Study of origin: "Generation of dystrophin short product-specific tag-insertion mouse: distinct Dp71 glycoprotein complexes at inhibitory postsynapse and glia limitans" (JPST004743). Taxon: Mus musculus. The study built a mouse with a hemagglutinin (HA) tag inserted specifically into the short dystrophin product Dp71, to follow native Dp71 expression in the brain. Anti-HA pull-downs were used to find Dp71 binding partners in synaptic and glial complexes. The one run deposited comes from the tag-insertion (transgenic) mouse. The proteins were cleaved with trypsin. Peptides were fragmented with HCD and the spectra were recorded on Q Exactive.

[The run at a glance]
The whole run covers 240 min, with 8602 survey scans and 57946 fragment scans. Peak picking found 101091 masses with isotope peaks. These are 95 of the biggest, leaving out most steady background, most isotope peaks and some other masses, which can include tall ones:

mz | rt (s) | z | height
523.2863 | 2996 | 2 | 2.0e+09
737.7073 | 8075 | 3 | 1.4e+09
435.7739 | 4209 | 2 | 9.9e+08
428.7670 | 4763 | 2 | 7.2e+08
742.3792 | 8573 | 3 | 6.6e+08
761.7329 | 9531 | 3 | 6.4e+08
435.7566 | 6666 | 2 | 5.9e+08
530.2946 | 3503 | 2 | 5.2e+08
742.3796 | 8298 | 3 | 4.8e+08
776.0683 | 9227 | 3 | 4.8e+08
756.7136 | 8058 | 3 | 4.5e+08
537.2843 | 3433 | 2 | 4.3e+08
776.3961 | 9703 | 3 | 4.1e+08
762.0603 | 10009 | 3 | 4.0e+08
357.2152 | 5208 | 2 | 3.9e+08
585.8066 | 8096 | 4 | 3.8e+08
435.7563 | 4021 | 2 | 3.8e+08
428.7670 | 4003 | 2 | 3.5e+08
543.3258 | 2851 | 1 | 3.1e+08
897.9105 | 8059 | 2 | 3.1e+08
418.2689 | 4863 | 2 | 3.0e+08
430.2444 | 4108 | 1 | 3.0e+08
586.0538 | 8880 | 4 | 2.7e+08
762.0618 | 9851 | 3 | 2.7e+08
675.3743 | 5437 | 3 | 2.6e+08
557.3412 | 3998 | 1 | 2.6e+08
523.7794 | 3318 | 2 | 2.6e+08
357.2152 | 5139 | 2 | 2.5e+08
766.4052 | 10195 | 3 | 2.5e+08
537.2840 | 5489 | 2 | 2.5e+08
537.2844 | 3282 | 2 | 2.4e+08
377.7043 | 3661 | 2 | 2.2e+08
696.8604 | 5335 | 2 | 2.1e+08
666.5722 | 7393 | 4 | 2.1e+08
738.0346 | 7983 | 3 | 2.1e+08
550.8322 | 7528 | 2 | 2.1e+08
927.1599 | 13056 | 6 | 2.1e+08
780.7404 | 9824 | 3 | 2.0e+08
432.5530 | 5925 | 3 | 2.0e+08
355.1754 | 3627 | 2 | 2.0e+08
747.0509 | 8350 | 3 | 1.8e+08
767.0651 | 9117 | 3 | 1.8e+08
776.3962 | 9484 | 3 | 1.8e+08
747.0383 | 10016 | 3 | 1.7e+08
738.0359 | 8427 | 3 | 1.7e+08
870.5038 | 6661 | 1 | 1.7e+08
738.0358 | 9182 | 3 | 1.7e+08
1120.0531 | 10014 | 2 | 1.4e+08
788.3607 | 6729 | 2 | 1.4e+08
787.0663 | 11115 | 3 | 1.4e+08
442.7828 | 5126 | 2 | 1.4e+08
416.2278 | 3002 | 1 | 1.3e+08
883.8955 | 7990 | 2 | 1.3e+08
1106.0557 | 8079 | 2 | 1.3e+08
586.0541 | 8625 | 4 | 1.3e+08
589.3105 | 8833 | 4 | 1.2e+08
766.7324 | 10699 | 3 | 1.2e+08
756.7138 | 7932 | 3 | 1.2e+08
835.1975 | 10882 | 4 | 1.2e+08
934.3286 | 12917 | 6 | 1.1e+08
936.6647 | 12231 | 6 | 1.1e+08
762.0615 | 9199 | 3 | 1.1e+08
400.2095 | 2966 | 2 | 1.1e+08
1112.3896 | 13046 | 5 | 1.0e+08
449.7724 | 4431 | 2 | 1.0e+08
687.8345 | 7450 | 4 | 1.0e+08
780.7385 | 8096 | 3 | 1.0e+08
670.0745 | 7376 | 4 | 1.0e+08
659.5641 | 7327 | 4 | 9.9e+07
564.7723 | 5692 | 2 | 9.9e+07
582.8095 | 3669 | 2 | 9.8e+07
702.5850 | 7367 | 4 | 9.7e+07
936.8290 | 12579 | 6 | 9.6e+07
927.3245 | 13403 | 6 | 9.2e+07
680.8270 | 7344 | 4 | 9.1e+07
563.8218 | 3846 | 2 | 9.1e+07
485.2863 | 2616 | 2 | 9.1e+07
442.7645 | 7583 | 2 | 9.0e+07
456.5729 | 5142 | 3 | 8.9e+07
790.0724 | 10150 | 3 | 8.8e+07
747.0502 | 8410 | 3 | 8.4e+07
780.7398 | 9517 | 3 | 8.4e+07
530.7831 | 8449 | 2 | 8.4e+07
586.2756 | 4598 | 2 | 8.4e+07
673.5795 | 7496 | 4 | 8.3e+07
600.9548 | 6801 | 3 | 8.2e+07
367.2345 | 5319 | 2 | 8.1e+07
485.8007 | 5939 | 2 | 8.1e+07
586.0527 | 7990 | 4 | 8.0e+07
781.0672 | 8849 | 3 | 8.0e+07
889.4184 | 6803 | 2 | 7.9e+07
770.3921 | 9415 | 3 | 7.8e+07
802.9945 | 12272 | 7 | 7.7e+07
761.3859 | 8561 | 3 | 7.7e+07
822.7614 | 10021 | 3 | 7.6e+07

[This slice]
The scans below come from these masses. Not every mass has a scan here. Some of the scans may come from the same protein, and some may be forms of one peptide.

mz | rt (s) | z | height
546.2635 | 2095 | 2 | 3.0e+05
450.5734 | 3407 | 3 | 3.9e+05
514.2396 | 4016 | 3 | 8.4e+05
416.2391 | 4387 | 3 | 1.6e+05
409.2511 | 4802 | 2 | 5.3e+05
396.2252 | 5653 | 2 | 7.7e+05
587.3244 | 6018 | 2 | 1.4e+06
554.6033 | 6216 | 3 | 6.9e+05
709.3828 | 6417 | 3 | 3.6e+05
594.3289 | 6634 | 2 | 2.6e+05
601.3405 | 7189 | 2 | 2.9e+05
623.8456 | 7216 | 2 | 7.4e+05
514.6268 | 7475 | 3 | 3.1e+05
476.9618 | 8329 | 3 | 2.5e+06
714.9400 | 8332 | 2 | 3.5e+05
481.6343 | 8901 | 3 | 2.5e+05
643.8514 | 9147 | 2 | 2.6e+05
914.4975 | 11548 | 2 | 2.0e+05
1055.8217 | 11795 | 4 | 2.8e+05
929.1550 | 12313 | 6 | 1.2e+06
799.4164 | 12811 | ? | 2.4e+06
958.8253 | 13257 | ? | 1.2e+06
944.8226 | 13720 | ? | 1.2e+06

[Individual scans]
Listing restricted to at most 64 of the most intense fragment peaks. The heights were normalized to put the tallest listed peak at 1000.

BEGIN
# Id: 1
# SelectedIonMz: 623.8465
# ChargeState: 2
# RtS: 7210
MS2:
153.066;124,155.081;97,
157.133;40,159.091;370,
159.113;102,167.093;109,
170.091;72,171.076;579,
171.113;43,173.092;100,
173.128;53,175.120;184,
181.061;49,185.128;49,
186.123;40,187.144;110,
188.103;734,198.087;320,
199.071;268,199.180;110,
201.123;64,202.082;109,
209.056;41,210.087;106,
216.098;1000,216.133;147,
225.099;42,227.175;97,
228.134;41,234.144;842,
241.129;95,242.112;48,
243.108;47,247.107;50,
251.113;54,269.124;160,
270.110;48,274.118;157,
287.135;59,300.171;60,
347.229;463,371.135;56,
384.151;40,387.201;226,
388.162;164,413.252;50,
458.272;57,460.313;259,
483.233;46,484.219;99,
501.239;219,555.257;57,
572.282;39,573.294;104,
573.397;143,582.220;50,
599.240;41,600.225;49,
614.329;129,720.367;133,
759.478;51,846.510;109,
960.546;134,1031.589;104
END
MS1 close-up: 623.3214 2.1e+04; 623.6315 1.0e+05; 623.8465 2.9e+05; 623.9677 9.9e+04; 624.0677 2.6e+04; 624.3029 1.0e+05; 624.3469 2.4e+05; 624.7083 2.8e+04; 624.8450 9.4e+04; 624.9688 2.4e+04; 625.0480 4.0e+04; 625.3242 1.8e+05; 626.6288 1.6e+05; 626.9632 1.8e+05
Peak annotations: {"y2": 234.14, "y3": 347.23, "y4": 460.31, "y5": 573.40, "y6": 759.48, "y7": 846.51, "y8": 960.55, "y9": 1031.59, "b2": 216.10, "b3": 287.14, "y2-18": 216.13, "b2-18": 198.09, "b2-17": 199.07, "b3-18": 269.12, "b3-17": 270.11, "b4-17": 384.15, "a2": 188.10, "int. TA-18": 155.08, "int. TA": 173.09, "int. IS-28": 173.13, "int. LI-28": 199.18, "int. IS": 201.12, "int. NS": 202.08, "int. LI": 227.18, "int. SW": 274.12, "int. WL": 300.17, "int. SWL": 387.20, "int. NSW": 388.16, "int. WLI": 413.25, "immonium W": 159.09}
ID: NTANSWLIISK
Posterior probability: 99%
Close rivals: n/a

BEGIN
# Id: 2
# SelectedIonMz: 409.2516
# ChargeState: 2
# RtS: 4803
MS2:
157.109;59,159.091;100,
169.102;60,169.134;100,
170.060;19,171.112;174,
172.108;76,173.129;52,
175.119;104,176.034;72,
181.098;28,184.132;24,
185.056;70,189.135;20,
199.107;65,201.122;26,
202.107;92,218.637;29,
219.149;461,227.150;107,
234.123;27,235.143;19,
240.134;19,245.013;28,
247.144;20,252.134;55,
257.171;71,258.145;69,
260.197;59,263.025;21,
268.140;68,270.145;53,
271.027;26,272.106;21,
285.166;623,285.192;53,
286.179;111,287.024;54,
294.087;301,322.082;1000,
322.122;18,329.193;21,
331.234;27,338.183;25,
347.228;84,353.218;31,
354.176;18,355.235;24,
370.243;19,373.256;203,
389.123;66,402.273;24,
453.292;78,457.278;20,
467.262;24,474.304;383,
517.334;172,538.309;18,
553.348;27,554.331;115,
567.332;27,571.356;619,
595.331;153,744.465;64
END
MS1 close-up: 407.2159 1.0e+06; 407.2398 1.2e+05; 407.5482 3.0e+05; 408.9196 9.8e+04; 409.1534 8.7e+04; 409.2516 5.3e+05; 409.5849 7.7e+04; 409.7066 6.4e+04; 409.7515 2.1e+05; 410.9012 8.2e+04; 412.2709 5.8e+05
Peak annotations: {"y1": 189.14, "y3": 373.26, "y4": 474.30, "y5": 571.36, "y5(2+)": 286.18, "b2": 247.14, "y1-17": 172.11, "y2-17": 285.19, "y4-17": 457.28, "y5-18": 553.35, "y5-17": 554.33, "a2": 219.15, "int. PTA-18": 252.13, "int. PTA": 270.15}
ID: FVPTALR[Methyl]
Posterior probability: 90%
Close rivals: n/a

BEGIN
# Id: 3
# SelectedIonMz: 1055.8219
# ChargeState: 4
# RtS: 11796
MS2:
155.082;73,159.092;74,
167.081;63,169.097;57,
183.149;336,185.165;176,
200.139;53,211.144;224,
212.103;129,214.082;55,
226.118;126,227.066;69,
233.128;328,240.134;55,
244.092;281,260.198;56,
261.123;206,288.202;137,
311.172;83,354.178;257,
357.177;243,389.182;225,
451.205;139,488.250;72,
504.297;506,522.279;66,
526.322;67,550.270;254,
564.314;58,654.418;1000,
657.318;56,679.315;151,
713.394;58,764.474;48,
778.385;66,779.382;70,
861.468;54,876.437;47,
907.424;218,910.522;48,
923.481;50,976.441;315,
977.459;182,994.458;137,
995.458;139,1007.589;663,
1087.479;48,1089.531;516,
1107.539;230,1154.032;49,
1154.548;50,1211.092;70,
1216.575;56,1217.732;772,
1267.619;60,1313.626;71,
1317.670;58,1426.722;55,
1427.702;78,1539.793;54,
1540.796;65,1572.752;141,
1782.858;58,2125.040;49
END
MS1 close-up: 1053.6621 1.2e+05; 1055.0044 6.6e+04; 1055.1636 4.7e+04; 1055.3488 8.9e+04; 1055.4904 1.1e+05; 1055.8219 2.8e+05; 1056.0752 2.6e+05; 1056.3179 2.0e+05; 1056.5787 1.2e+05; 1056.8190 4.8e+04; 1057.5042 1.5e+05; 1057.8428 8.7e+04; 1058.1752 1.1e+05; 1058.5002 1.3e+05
Peak annotations: no assignments
ID: unassigned

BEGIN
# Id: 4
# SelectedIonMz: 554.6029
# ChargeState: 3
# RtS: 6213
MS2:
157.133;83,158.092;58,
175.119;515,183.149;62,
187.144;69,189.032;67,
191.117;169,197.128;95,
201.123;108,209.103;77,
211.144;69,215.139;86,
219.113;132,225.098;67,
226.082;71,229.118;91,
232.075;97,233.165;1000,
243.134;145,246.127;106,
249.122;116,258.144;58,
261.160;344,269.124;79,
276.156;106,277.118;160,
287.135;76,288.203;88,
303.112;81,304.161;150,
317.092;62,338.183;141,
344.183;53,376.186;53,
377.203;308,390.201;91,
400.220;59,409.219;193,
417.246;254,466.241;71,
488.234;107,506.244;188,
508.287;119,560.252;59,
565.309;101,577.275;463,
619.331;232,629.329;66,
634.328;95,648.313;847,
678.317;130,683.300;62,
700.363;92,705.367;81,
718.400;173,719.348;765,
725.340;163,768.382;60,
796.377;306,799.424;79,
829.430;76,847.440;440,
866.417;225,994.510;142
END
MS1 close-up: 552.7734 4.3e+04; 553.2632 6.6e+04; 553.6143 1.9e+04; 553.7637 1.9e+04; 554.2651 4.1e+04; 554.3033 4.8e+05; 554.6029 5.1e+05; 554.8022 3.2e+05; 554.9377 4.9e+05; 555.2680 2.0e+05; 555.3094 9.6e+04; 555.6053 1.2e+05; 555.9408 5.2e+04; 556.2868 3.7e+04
Peak annotations: {"y1": 175.12, "y2": 304.16, "y3": 417.25, "y4": 577.28, "y5": 648.31, "y6": 719.35, "y7": 866.42, "b2": 201.12, "b3": 338.18, "b4": 409.22, "b5": 508.29, "b6": 565.31, "b7": 725.34, "b8": 796.38, "y1-17": 158.09, "y2-17": 287.14, "y3-17": 400.22, "y4-17": 560.25, "a8": 768.38, "int. AF-28": 191.12, "int. HA": 209.10, "int. LE-28": 215.14, "int. AF": 219.11, "int. SH": 225.10, "int. C[Carbamidomethyl]A": 232.08, "int. LE": 243.13, "int. AAC[Carbamidomethyl]": 303.11}
ID: LSHAVGC[Carbamidomethyl]AFAAC[Carbamidomethyl]LER
Posterior probability: 99%
Close rivals: n/a
Likely also present: LFEVIETEK (2+, m/z 554.30): b2 261.16, y2 276.16, y3 377.20, b3 390.20, y4 506.24, y5 619.33, y6 718.40, y7 847.44, y8 994.51

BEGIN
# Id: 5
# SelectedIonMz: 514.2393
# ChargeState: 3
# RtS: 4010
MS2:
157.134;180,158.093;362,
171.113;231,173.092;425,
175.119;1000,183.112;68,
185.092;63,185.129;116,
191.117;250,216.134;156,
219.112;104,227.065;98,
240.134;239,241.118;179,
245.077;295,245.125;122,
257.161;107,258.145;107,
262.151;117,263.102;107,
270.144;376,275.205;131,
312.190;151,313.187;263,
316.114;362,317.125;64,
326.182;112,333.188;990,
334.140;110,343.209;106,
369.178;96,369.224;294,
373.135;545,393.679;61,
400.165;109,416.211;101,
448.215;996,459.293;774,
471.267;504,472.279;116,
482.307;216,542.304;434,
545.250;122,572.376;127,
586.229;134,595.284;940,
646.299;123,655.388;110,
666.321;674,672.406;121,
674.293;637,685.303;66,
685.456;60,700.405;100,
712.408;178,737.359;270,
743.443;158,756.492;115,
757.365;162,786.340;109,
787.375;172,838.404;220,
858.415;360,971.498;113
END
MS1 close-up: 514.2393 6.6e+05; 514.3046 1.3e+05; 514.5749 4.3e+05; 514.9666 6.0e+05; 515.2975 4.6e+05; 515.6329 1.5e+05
Peak annotations: {"y1": 175.12, "y2": 262.15, "y3": 333.19, "y4": 448.22, "y5": 595.28, "y6": 666.32, "y7": 737.36, "y8": 838.40, "b2": 258.15, "y1-17": 158.09, "y2-17": 245.13, "b2-18": 240.13, "b2-17": 241.12, "b3-18(2+)": 185.09, "b5-18": 586.23, "b6-18": 685.30, "b7-18": 786.34, "b7-18(2+)": 393.68, "int. TA": 173.09, "int. AF-28": 191.12, "int. AF": 219.11, "int. FD": 263.10, "int. AFD": 334.14}
ID: EKEC[Carbamidomethyl]GVTAAFDASR
Posterior probability: 99%
Close rivals: n/a
Likely also present: RVC[Carbamidomethyl]EEIAIIPSKK (3+, m/z 514.96): y2 275.21, b3 416.21, y4 459.29, b4 545.25, y5 572.38, b5 674.29, b6 787.38, b7 858.42, b8 971.50

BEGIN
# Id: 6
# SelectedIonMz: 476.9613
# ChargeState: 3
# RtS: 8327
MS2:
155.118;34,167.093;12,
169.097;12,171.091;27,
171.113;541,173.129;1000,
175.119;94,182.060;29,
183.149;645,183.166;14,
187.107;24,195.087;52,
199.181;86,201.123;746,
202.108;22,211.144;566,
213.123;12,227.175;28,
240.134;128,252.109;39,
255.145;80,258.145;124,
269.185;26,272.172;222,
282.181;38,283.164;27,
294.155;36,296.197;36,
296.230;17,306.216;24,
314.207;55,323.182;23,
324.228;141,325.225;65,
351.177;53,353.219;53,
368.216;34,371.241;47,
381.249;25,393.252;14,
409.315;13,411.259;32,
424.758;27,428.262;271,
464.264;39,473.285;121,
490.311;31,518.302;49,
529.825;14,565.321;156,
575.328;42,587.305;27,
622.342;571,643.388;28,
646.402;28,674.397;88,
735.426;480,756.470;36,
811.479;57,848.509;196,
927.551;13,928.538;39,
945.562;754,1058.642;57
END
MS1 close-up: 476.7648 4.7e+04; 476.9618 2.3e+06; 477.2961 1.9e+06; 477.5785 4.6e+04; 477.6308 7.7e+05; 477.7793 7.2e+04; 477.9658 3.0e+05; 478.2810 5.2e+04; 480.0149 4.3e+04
Peak annotations: {"y1": 175.12, "y2": 272.17, "y3": 371.24, "y4": 428.26, "y5": 565.32, "y5(2+)": 283.16, "y6": 622.34, "y7": 735.43, "y7(2+)": 368.22, "y8": 848.51, "y8(2+)": 424.76, "y9": 945.56, "y9(2+)": 473.29, "b2": 171.11, "b3": 258.15, "b11": 1058.64, "b11(2+)": 529.83, "y2-17": 255.15, "y9-17": 928.54, "b3-18": 240.13, "b4-18": 353.22, "int. GH-28": 167.09, "int. VS-18": 169.10, "int. SI-28": 173.13, "int. LP-28": 183.15, "int. VS": 187.11, "int. GH": 195.09, "int. IL-28": 199.18, "int. SI": 201.12, "int. LP": 211.14, "int. IL": 227.18, "int. GHG": 252.11, "int. HGV": 294.16, "int. SIL-18": 296.20, "int. SIL": 314.21, "int. ILP": 324.23, "int. GHGV": 351.18, "int. PLLG": 381.25, "int. SILP": 411.26, "int. PLLGHG": 575.33}
ID: AVSILPLLGHGVPR
Posterior probability: 99%
Close rivals: n/a

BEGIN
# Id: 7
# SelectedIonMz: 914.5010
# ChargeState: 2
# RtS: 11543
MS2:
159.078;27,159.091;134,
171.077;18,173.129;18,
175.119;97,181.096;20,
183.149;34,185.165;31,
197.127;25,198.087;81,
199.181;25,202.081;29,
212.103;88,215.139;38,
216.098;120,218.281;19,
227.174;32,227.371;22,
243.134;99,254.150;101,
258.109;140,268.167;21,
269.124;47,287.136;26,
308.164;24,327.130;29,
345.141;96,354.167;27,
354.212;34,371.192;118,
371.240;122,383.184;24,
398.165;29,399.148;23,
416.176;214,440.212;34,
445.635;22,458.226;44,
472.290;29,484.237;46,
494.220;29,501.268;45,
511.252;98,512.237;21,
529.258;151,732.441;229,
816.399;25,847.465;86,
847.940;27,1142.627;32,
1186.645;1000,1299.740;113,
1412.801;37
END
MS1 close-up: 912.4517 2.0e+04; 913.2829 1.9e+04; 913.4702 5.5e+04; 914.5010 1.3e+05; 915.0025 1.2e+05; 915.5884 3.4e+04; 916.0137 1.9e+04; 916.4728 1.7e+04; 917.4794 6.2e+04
Peak annotations: {"y1": 175.12, "y3": 371.24, "y4": 472.29, "y6": 732.44, "y7": 847.47, "y10": 1186.65, "y11": 1299.74, "y12": 1412.80, "b2": 159.08, "b3": 287.14, "b4": 416.18, "b5": 529.26, "y3-17": 354.21, "b3-18": 269.12, "b4-18": 398.17, "b4-17": 399.15, "b5-18": 511.25, "b5-17": 512.24, "a5": 501.27, "int. PV": 197.13, "int. SQ-18": 198.09, "int. LI-28": 199.18, "int. IT": 215.14, "int. SQ": 216.10, "int. LI": 227.17, "int. EL": 243.13, "int. QE": 258.11, "int. SQE-18": 327.13, "int. SQE": 345.14, "int. QEL": 371.19, "int. SQEL": 458.23}
ID: ASQELIPIEDFITPVR
Posterior probability: 99%
Close rivals: n/a

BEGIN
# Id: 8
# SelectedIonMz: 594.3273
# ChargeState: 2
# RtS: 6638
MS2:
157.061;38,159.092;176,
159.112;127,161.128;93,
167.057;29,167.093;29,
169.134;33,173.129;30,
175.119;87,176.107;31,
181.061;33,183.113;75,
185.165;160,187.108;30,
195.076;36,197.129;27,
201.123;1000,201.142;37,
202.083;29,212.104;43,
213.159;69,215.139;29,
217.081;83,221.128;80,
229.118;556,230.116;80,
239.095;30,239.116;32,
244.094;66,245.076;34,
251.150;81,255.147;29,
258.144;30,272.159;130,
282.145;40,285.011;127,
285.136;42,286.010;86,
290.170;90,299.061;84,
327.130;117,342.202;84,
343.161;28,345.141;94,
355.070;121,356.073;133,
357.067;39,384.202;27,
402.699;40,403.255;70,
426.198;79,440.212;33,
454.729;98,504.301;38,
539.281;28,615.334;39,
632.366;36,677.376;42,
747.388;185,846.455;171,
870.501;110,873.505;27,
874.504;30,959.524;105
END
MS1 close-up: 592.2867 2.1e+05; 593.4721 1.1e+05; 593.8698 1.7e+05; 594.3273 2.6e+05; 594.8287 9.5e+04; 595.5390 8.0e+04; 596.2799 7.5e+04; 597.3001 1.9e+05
Peak annotations: {"y2": 290.17, "y3": 403.26, "y4": 504.30, "y5": 632.37, "y6": 747.39, "y7": 846.46, "b2": 229.12, "b3": 342.20, "y2-18": 272.16, "y5-17": 615.33, "a2": 201.12, "int. LV-28": 185.17, "int. TI-18": 197.13, "int. LV": 213.16, "int. TI": 215.14, "int. DQ": 244.09, "int. DQT-18": 327.13, "int. VDQ": 343.16, "int. DQT": 345.14}
ID: DLLVDQTIE[Methyl]K
Posterior probability: 85%
Close rivals: something else, probability 15%

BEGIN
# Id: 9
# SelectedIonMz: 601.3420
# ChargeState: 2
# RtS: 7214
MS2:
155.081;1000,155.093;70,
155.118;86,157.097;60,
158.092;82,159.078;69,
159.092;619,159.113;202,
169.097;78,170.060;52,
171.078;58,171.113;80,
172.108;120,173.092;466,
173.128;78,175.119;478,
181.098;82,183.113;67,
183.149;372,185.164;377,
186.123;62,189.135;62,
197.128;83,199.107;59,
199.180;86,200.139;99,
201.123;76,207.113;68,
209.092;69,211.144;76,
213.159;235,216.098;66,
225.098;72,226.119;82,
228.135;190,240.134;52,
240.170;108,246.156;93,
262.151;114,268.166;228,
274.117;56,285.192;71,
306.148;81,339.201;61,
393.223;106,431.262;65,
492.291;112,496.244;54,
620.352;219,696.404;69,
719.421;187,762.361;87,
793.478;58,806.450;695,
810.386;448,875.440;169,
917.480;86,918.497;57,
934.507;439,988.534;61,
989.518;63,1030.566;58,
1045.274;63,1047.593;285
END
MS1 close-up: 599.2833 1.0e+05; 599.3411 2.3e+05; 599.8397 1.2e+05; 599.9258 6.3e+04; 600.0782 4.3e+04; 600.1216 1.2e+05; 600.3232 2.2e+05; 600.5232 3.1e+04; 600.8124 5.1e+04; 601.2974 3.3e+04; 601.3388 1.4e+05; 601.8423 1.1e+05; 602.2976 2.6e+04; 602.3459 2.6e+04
Peak annotations: {"y1": 189.14, "y2": 246.16, "y3": 393.22, "y4": 492.29, "y5": 620.35, "y6": 719.42, "y7": 806.45, "y8": 934.51, "y9": 1047.59, "b2": 155.08, "b3": 268.17, "y1-17": 172.11, "y8-17": 917.48, "y9-17": 1030.57, "a3": 240.17, "int. PLQ": 339.20}
ID: GPLQSVQVFGR[Methyl]
Posterior probability: 90%
Close rivals: n/a

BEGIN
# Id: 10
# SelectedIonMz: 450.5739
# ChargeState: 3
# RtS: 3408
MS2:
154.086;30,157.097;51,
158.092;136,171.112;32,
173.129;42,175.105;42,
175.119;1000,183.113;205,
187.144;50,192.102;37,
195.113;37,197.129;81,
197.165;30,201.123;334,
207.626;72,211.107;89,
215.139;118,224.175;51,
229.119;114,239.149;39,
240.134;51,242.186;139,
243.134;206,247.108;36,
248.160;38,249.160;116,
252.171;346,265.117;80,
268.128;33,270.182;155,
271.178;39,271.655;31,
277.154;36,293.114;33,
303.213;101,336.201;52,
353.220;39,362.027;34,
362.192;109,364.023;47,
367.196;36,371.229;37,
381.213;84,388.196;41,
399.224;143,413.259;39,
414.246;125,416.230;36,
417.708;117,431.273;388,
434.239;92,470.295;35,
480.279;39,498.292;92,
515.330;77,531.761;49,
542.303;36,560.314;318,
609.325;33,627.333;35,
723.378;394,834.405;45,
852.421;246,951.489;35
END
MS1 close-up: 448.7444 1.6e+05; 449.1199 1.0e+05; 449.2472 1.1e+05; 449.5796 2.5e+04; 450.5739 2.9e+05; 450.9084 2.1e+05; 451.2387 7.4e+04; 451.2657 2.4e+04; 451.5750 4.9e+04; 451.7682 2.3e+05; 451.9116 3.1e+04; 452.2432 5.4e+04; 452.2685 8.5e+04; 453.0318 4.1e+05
Peak annotations: {"y1": 175.12, "y2": 303.21, "y3": 431.27, "y4": 560.31, "y5": 723.38, "y5(2+)": 362.19, "y6": 852.42, "y7": 951.49, "b1": 157.10, "b2": 270.18, "b3": 399.22, "b4": 498.29, "b5": 627.33, "y1-17": 158.09, "y3-18": 413.26, "y3-17": 414.25, "y3-17(2+)": 207.63, "y4-18": 542.30, "y4-18(2+)": 271.66, "y6-18": 834.41, "y6-18(2+)": 417.71, "y8-18(2+)": 531.76, "b2-18": 252.17, "b3-18": 381.21, "b4-18": 480.28, "b5-18": 609.33, "a2": 242.19, "a3": 371.23, "a4": 470.30, "int. EV-28": 201.12, "int. EV-18": 211.11, "int. LE-28": 215.14, "int. EV": 229.12, "int. LE": 243.13, "int. EY-28": 265.12, "int. EY": 293.11}
ID: [Formyl]-KLEVEYEQKR
Posterior probability: 90%
Close rivals: n/a

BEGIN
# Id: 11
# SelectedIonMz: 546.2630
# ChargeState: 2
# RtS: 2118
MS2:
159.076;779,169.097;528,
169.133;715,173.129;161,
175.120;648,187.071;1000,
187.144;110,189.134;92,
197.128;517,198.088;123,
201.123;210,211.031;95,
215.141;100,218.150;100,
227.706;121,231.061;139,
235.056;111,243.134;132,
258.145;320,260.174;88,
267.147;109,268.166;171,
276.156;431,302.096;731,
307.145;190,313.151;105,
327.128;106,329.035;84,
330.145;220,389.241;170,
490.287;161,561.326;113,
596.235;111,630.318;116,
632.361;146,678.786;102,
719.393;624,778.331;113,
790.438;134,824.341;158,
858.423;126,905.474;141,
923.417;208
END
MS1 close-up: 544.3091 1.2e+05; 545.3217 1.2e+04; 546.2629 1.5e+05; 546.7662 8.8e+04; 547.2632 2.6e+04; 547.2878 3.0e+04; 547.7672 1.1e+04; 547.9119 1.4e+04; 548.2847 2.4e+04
Peak annotations: {"y2": 276.16, "y3": 389.24, "y4": 490.29, "y5": 561.33, "y6": 632.36, "y7": 719.39, "y8": 790.44, "b2": 187.07, "b3": 302.10, "y2-18": 258.15, "a2": 159.08, "int. TI-28": 187.14, "int. TI-18": 197.13, "int. TI": 215.14, "int. DD": 231.06, "int. IE": 243.13}
ID: ADDASAATIEK
Posterior probability: 99%
Close rivals: n/a

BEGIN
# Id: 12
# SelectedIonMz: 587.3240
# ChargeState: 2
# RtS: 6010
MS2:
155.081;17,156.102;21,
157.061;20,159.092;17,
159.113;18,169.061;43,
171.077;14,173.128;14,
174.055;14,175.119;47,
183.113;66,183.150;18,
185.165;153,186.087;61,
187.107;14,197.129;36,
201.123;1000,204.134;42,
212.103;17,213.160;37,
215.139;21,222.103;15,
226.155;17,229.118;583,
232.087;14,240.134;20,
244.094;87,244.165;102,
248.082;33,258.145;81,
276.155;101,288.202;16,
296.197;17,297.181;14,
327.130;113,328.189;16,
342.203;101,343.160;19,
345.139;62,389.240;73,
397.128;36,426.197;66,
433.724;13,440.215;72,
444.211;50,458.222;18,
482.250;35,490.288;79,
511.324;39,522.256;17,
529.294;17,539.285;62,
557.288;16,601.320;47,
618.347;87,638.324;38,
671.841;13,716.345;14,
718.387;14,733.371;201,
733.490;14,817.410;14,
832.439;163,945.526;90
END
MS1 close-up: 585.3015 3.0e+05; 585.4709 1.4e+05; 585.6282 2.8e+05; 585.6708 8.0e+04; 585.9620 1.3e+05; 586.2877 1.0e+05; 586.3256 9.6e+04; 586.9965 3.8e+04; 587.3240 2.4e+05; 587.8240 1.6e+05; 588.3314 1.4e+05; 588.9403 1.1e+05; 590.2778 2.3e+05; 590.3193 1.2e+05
Against scan 8, this peptide measures about 14.01 Da lighter. Recurring here: that scan's b2 and b3. Shifted by that mass: that scan's y2 to 276.16, y3 to 389.24, y4 to 490.29, y5 to 618.35, y6 to 733.37.
Peak annotations: {"y2": 276.16, "y3": 389.24, "y4": 490.29, "y5": 618.35, "y6": 733.37, "y7": 832.44, "y8": 945.53, "b2": 229.12, "b3": 342.20, "y2-18": 258.15, "y5-17": 601.32, "y6-17": 716.35, "a2": 201.12, "int. LV-28": 185.17, "int. TI-18": 197.13, "int. LV": 213.16, "int. TI": 215.14, "int. DQ": 244.09, "int. DQT-18": 327.13, "int. LVD": 328.19, "int. VDQ": 343.16, "int. DQT": 345.14, "int. VDQT": 444.21, "int. DQTI": 458.22}
ID: DLLVDQTIEK
Posterior probability: 80%
Close rivals: DLIVDQTIEK, probability 15%
The sequence fits with Ile and with Leu.

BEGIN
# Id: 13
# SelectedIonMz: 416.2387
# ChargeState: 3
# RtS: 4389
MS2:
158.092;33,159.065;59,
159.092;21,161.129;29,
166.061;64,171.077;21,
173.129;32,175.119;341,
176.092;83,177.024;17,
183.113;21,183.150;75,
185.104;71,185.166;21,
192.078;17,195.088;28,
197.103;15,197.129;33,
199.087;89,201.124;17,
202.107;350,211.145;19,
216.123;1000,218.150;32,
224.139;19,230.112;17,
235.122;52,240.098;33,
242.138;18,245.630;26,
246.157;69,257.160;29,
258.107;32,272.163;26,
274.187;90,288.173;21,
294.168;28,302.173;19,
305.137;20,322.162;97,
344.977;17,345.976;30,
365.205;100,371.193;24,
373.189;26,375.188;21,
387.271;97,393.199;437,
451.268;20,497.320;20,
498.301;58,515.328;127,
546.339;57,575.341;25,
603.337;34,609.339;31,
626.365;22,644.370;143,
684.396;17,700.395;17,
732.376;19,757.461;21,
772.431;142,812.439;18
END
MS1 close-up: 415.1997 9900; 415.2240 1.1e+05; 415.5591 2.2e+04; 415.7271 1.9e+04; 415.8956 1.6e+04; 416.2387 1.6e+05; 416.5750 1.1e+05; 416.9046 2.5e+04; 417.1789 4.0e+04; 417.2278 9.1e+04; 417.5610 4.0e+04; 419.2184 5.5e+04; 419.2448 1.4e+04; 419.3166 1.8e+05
Peak annotations: {"y1": 175.12, "y2": 274.19, "y3": 387.27, "y4": 515.33, "y5": 644.37, "y6": 757.46, "b1": 185.10, "b2": 322.16, "b3": 393.20, "b3(2+)": 197.10, "b4(2+)": 245.63, "b5": 603.34, "b5(2+)": 302.17, "b6": 732.38, "y1-17": 158.09, "y2-17": 257.16, "y4-18": 497.32, "y4-17": 498.30, "y5-18": 626.37, "b2-17": 305.14, "b3-18": 375.19, "a2": 294.17, "a3": 365.21, "a5": 575.34, "int. PL-28": 183.15, "int. PL": 211.15, "int. EQ-28": 230.11, "int. EQ-18": 240.10, "int. EQ": 258.11, "int. LEQ": 371.19}
ID: [Formyl]-RHAPLEQLVR
Posterior probability: 85%
Close rivals: something else, probability 15%

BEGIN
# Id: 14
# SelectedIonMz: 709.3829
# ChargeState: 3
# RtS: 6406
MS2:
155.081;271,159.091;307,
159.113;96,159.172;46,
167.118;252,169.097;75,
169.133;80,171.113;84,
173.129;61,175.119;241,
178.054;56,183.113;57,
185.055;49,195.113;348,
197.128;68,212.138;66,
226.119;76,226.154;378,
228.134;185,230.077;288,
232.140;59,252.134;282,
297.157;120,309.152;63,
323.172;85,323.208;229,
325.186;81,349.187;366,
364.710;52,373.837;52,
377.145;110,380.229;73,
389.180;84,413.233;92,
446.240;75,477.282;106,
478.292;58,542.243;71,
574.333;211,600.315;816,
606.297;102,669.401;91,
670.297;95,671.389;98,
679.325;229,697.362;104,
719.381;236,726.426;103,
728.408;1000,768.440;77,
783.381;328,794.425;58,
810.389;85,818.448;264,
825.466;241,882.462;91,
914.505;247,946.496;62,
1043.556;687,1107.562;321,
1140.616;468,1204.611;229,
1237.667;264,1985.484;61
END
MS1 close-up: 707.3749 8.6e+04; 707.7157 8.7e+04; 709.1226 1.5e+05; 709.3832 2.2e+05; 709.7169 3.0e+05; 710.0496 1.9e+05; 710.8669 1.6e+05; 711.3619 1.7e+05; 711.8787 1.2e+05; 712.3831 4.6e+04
Peak annotations: {"y1": 175.12, "y2": 232.14, "y4": 542.24, "y5": 670.30, "y6": 783.38, "y7": 882.46, "y9": 1107.56, "y10": 1204.61, "b2": 226.15, "b3": 323.21, "b4": 380.23, "b5": 477.28, "b6": 574.33, "b7": 671.39, "b8": 728.41, "b8(2+)": 364.71, "b9": 825.47, "b9(2+)": 413.23, "y5-64": 606.30, "y6-64": 719.38, "y7-64": 818.45, "y9-64": 1043.56, "y10-64": 1140.62, "y11-64": 1237.67, "int. PPG": 252.13, "int. PPQ": 323.17, "int. PQV": 325.19, "int. PPGP": 349.19, "int. PPGPP": 446.24}
ID: KPPGPPPGPPPPQVLQM[Oxidation]YGR
Posterior probability: 95%
Close rivals: n/a

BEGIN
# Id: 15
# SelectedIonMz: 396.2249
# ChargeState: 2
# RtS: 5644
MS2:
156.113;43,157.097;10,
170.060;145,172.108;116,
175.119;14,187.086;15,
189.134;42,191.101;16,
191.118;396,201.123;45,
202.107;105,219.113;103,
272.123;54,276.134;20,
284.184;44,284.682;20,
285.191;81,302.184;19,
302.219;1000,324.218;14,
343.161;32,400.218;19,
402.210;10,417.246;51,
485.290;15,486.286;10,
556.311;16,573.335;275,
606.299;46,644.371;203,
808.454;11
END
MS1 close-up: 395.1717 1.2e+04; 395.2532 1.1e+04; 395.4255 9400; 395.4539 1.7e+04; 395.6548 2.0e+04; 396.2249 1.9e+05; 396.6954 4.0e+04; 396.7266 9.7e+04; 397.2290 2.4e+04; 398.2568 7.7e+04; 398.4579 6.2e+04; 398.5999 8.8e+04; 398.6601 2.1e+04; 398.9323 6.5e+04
Peak annotations: {"y1": 189.13, "y2": 302.22, "y3": 417.25, "y5": 573.34, "y6": 644.37, "b2": 219.11, "b3": 276.13, "y1-17": 172.11, "y2-17": 285.19, "y3-17": 400.22, "y5-17": 556.31, "a2": 191.12, "int. GV": 157.10, "int. GVD": 272.12, "int. AGVD": 343.16}
ID: FAGVDIR[Methyl]
Posterior probability: 90%
Close rivals: n/a

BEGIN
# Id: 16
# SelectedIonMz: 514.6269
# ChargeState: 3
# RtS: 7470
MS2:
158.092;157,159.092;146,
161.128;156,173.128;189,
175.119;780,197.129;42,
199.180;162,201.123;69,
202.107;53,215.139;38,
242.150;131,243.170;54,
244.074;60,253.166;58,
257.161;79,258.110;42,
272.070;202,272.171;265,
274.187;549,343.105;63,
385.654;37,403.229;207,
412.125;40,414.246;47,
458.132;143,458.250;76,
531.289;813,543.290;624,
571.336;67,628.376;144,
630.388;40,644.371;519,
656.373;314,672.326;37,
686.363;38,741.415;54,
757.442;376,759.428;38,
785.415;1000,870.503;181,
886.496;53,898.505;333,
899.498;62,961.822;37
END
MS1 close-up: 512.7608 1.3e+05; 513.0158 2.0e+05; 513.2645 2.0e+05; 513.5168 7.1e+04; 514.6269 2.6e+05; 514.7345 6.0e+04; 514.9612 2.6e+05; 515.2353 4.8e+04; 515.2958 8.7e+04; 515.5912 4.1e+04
Peak annotations: {"y1": 175.12, "y2": 274.19, "y3": 403.23, "y4": 531.29, "y5": 644.37, "y7": 886.50, "b4": 414.25, "b5": 543.29, "b6": 656.37, "b7": 785.42, "b8": 898.51, "y1-17": 158.09, "y2-17": 257.16, "b2-17": 253.17, "a6": 628.38, "a8": 870.50, "int. LQ": 242.15, "int. QE": 258.11}
ID: IRGSELELLQEVR
Posterior probability: 99%
Close rivals: n/a

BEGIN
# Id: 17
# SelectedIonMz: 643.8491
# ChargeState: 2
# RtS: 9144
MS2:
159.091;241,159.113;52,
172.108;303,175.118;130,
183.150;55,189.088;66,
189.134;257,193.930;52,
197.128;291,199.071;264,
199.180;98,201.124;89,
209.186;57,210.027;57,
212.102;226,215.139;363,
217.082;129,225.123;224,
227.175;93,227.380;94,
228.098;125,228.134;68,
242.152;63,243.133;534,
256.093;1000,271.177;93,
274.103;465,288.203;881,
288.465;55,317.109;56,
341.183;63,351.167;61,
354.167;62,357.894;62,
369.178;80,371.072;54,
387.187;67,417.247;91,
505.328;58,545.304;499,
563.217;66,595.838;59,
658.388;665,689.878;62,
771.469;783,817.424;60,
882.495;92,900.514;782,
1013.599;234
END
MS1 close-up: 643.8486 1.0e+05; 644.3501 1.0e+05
Peak annotations: {"y1": 189.13, "y2": 288.20, "y3": 417.25, "y4": 545.30, "y5": 658.39, "y6": 771.47, "y7": 900.51, "y8": 1013.60, "b3": 274.10, "b4": 387.19, "y1-17": 172.11, "y2-17": 271.18, "b3-18": 256.09, "b4-18": 369.18, "int. SE-28": 189.09, "int. SE-18": 199.07, "int. LL-28": 199.18, "int. EL-28": 215.14, "int. SE": 217.08, "int. EL-18": 225.12, "int. LL": 227.18, "int. EL": 243.13}
ID: GSELELLQEVR[Methyl]
Posterior probability: 90%
Close rivals: n/a

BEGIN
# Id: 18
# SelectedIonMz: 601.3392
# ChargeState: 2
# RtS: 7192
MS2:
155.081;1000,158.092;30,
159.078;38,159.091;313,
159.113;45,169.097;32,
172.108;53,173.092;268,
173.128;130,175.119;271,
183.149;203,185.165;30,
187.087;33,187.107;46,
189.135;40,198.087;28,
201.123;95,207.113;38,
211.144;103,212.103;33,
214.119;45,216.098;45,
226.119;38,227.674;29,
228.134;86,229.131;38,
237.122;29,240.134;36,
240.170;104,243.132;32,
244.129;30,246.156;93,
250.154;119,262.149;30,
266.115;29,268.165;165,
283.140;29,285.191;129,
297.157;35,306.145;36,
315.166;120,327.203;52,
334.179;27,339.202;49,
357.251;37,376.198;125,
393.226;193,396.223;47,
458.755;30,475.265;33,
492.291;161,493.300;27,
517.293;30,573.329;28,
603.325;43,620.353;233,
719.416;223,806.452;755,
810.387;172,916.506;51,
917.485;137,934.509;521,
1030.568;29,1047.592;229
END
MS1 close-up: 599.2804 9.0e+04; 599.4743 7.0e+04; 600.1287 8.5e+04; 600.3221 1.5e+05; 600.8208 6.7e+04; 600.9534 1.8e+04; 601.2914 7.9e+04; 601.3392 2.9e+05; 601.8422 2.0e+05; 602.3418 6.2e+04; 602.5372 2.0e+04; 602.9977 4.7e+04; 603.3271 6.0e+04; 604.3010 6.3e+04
The same precursor as scan 9 and at about the same time. Shared peaks include that scan's y2, y3, y4, y5, y6, y7, y8 and y9.
Peak annotations: {"y1": 189.14, "y2": 246.16, "y3": 393.23, "y4": 492.29, "y5": 620.35, "y6": 719.42, "y7": 806.45, "y8": 934.51, "y9": 1047.59, "b2": 155.08, "b3": 268.17, "b4": 396.22, "y1-17": 172.11, "y2-17": 229.13, "y3-17": 376.20, "y4-17": 475.27, "y5-17": 603.33, "y8-18": 916.51, "y8-17": 917.49, "y8-18(2+)": 458.76, "y9-17": 1030.57, "b3-18": 250.15, "a3": 240.17, "int. SV-28": 159.11, "int. SV-18": 169.10, "int. PL-28": 183.15, "int. SV": 187.11, "int. QS-18": 198.09, "int. PL": 211.14, "int. QS": 216.10, "int. VQ": 228.13, "int. QSV-18": 297.16, "int. QSV": 315.17, "int. VQV": 327.20, "int. PLQ": 339.20}
ID: GPLQSVQVFGR[Methyl]
Posterior probability: 85%
Close rivals: something else, probability 15%

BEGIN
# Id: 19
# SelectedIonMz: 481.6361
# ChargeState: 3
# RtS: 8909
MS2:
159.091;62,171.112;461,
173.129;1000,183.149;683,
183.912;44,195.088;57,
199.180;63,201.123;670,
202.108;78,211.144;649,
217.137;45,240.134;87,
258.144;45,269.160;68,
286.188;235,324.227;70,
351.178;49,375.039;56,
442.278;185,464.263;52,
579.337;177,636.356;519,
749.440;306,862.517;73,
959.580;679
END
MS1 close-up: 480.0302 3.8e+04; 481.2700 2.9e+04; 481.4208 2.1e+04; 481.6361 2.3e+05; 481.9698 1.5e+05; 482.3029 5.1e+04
Compared with scan 6, this peptide measures about 14.02 Da heavier. Recurring here: that scan's b2 and b3. Moved by the same mass: that scan's y2 to 286.19, y4 to 442.28, y5 to 579.34, y6 to 636.36, y7 to 749.44.
Peak annotations: {"y2": 286.19, "y4": 442.28, "y5": 579.34, "y6": 636.36, "y7": 749.44, "y8": 862.52, "y9": 959.58, "b2": 171.11, "b3": 258.14, "y2-17": 269.16, "b3-18": 240.13, "int. SI-28": 173.13, "int. LP-28": 183.15, "int. GH": 195.09, "int. SI": 201.12, "int. LP": 211.14, "int. ILP": 324.23, "int. GHGV": 351.18}
ID: AVSILPLLGHGVPR[Methyl]
Posterior probability: 90%
Close rivals: n/a

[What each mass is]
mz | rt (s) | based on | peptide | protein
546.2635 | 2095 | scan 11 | ADDASAATIEK | Wbp11
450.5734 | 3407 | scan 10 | [Formyl]-KLEVEYEQKR | Wbp11
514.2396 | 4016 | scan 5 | EKEC[Carbamidomethyl]GVTAAFDASR | Numbl
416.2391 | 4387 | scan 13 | [Formyl]-RHAPLEQLVR | Numbl
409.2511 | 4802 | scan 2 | FVPTALR[Methyl] | Wbp11 (or a close relative)
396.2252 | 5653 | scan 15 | FAGVDIR[Methyl] | Rps16
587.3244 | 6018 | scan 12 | DLLVDQTIEK (I or L uncertain) | Numbl (or a close relative)
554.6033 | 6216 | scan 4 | LSHAVGC[Carbamidomethyl]AFAAC[Carbamidomethyl]LER | Numbl (or a close relative)
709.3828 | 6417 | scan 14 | KPPGPPPGPPPPQVLQM[Oxidation]YGR | Wbp11
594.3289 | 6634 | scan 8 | DLLVDQTIE[Methyl]K | Numbl (or a close relative)
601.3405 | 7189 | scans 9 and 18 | GPLQSVQVFGR[Methyl] | Rps16
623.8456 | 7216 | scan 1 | NTANSWLIISK | Trim21
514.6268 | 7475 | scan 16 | IRGSELELLQEVR | Trim21
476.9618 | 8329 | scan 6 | AVSILPLLGHGVPR | Wbp11
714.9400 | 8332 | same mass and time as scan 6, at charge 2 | AVSILPLLGHGVPR | Wbp11
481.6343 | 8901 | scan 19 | AVSILPLLGHGVPR[Methyl] | Wbp11
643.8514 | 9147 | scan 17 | GSELELLQEVR[Methyl] | Trim21
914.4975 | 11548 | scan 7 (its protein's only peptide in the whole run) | ASQELIPIEDFITPVR | Mrpl40 (rests on one peptide)
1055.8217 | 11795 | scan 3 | unknown | -
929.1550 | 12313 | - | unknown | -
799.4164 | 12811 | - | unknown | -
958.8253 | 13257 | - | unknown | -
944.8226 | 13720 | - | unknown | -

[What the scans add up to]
- Scans 1, 16 and 17: 3 peptides of E3 ubiquitin-protein ligase TRIM21 (Trim21, Q62191). These scans cover residues 240-252 and 298-308 of its 470 residues.
- Scans 2, 6, 10, 11, 14 and 19: 5 peptides of WW domain-binding protein 11 (Wbp11, Q923D5). These scans cover residues 109-118, 179-192, 198-217, 546-556 and 578-584 of its 641 residues. 1 of the peptides could also come from a close relative.
- Scans 4, 5, 8, 12 and 13: 4 peptides of Numb-like protein (Numbl, O08919). These scans cover residues 134-143, 184-198, 203-216 and 293-302 of its 604 residues. 2 of the peptides could also come from a close relative.
- Scans 9, 15 and 18: 2 peptides of Small ribosomal subunit protein uS9 (Rps16, P14131). These scans cover residues 5-15 and 63-69 of its 146 residues.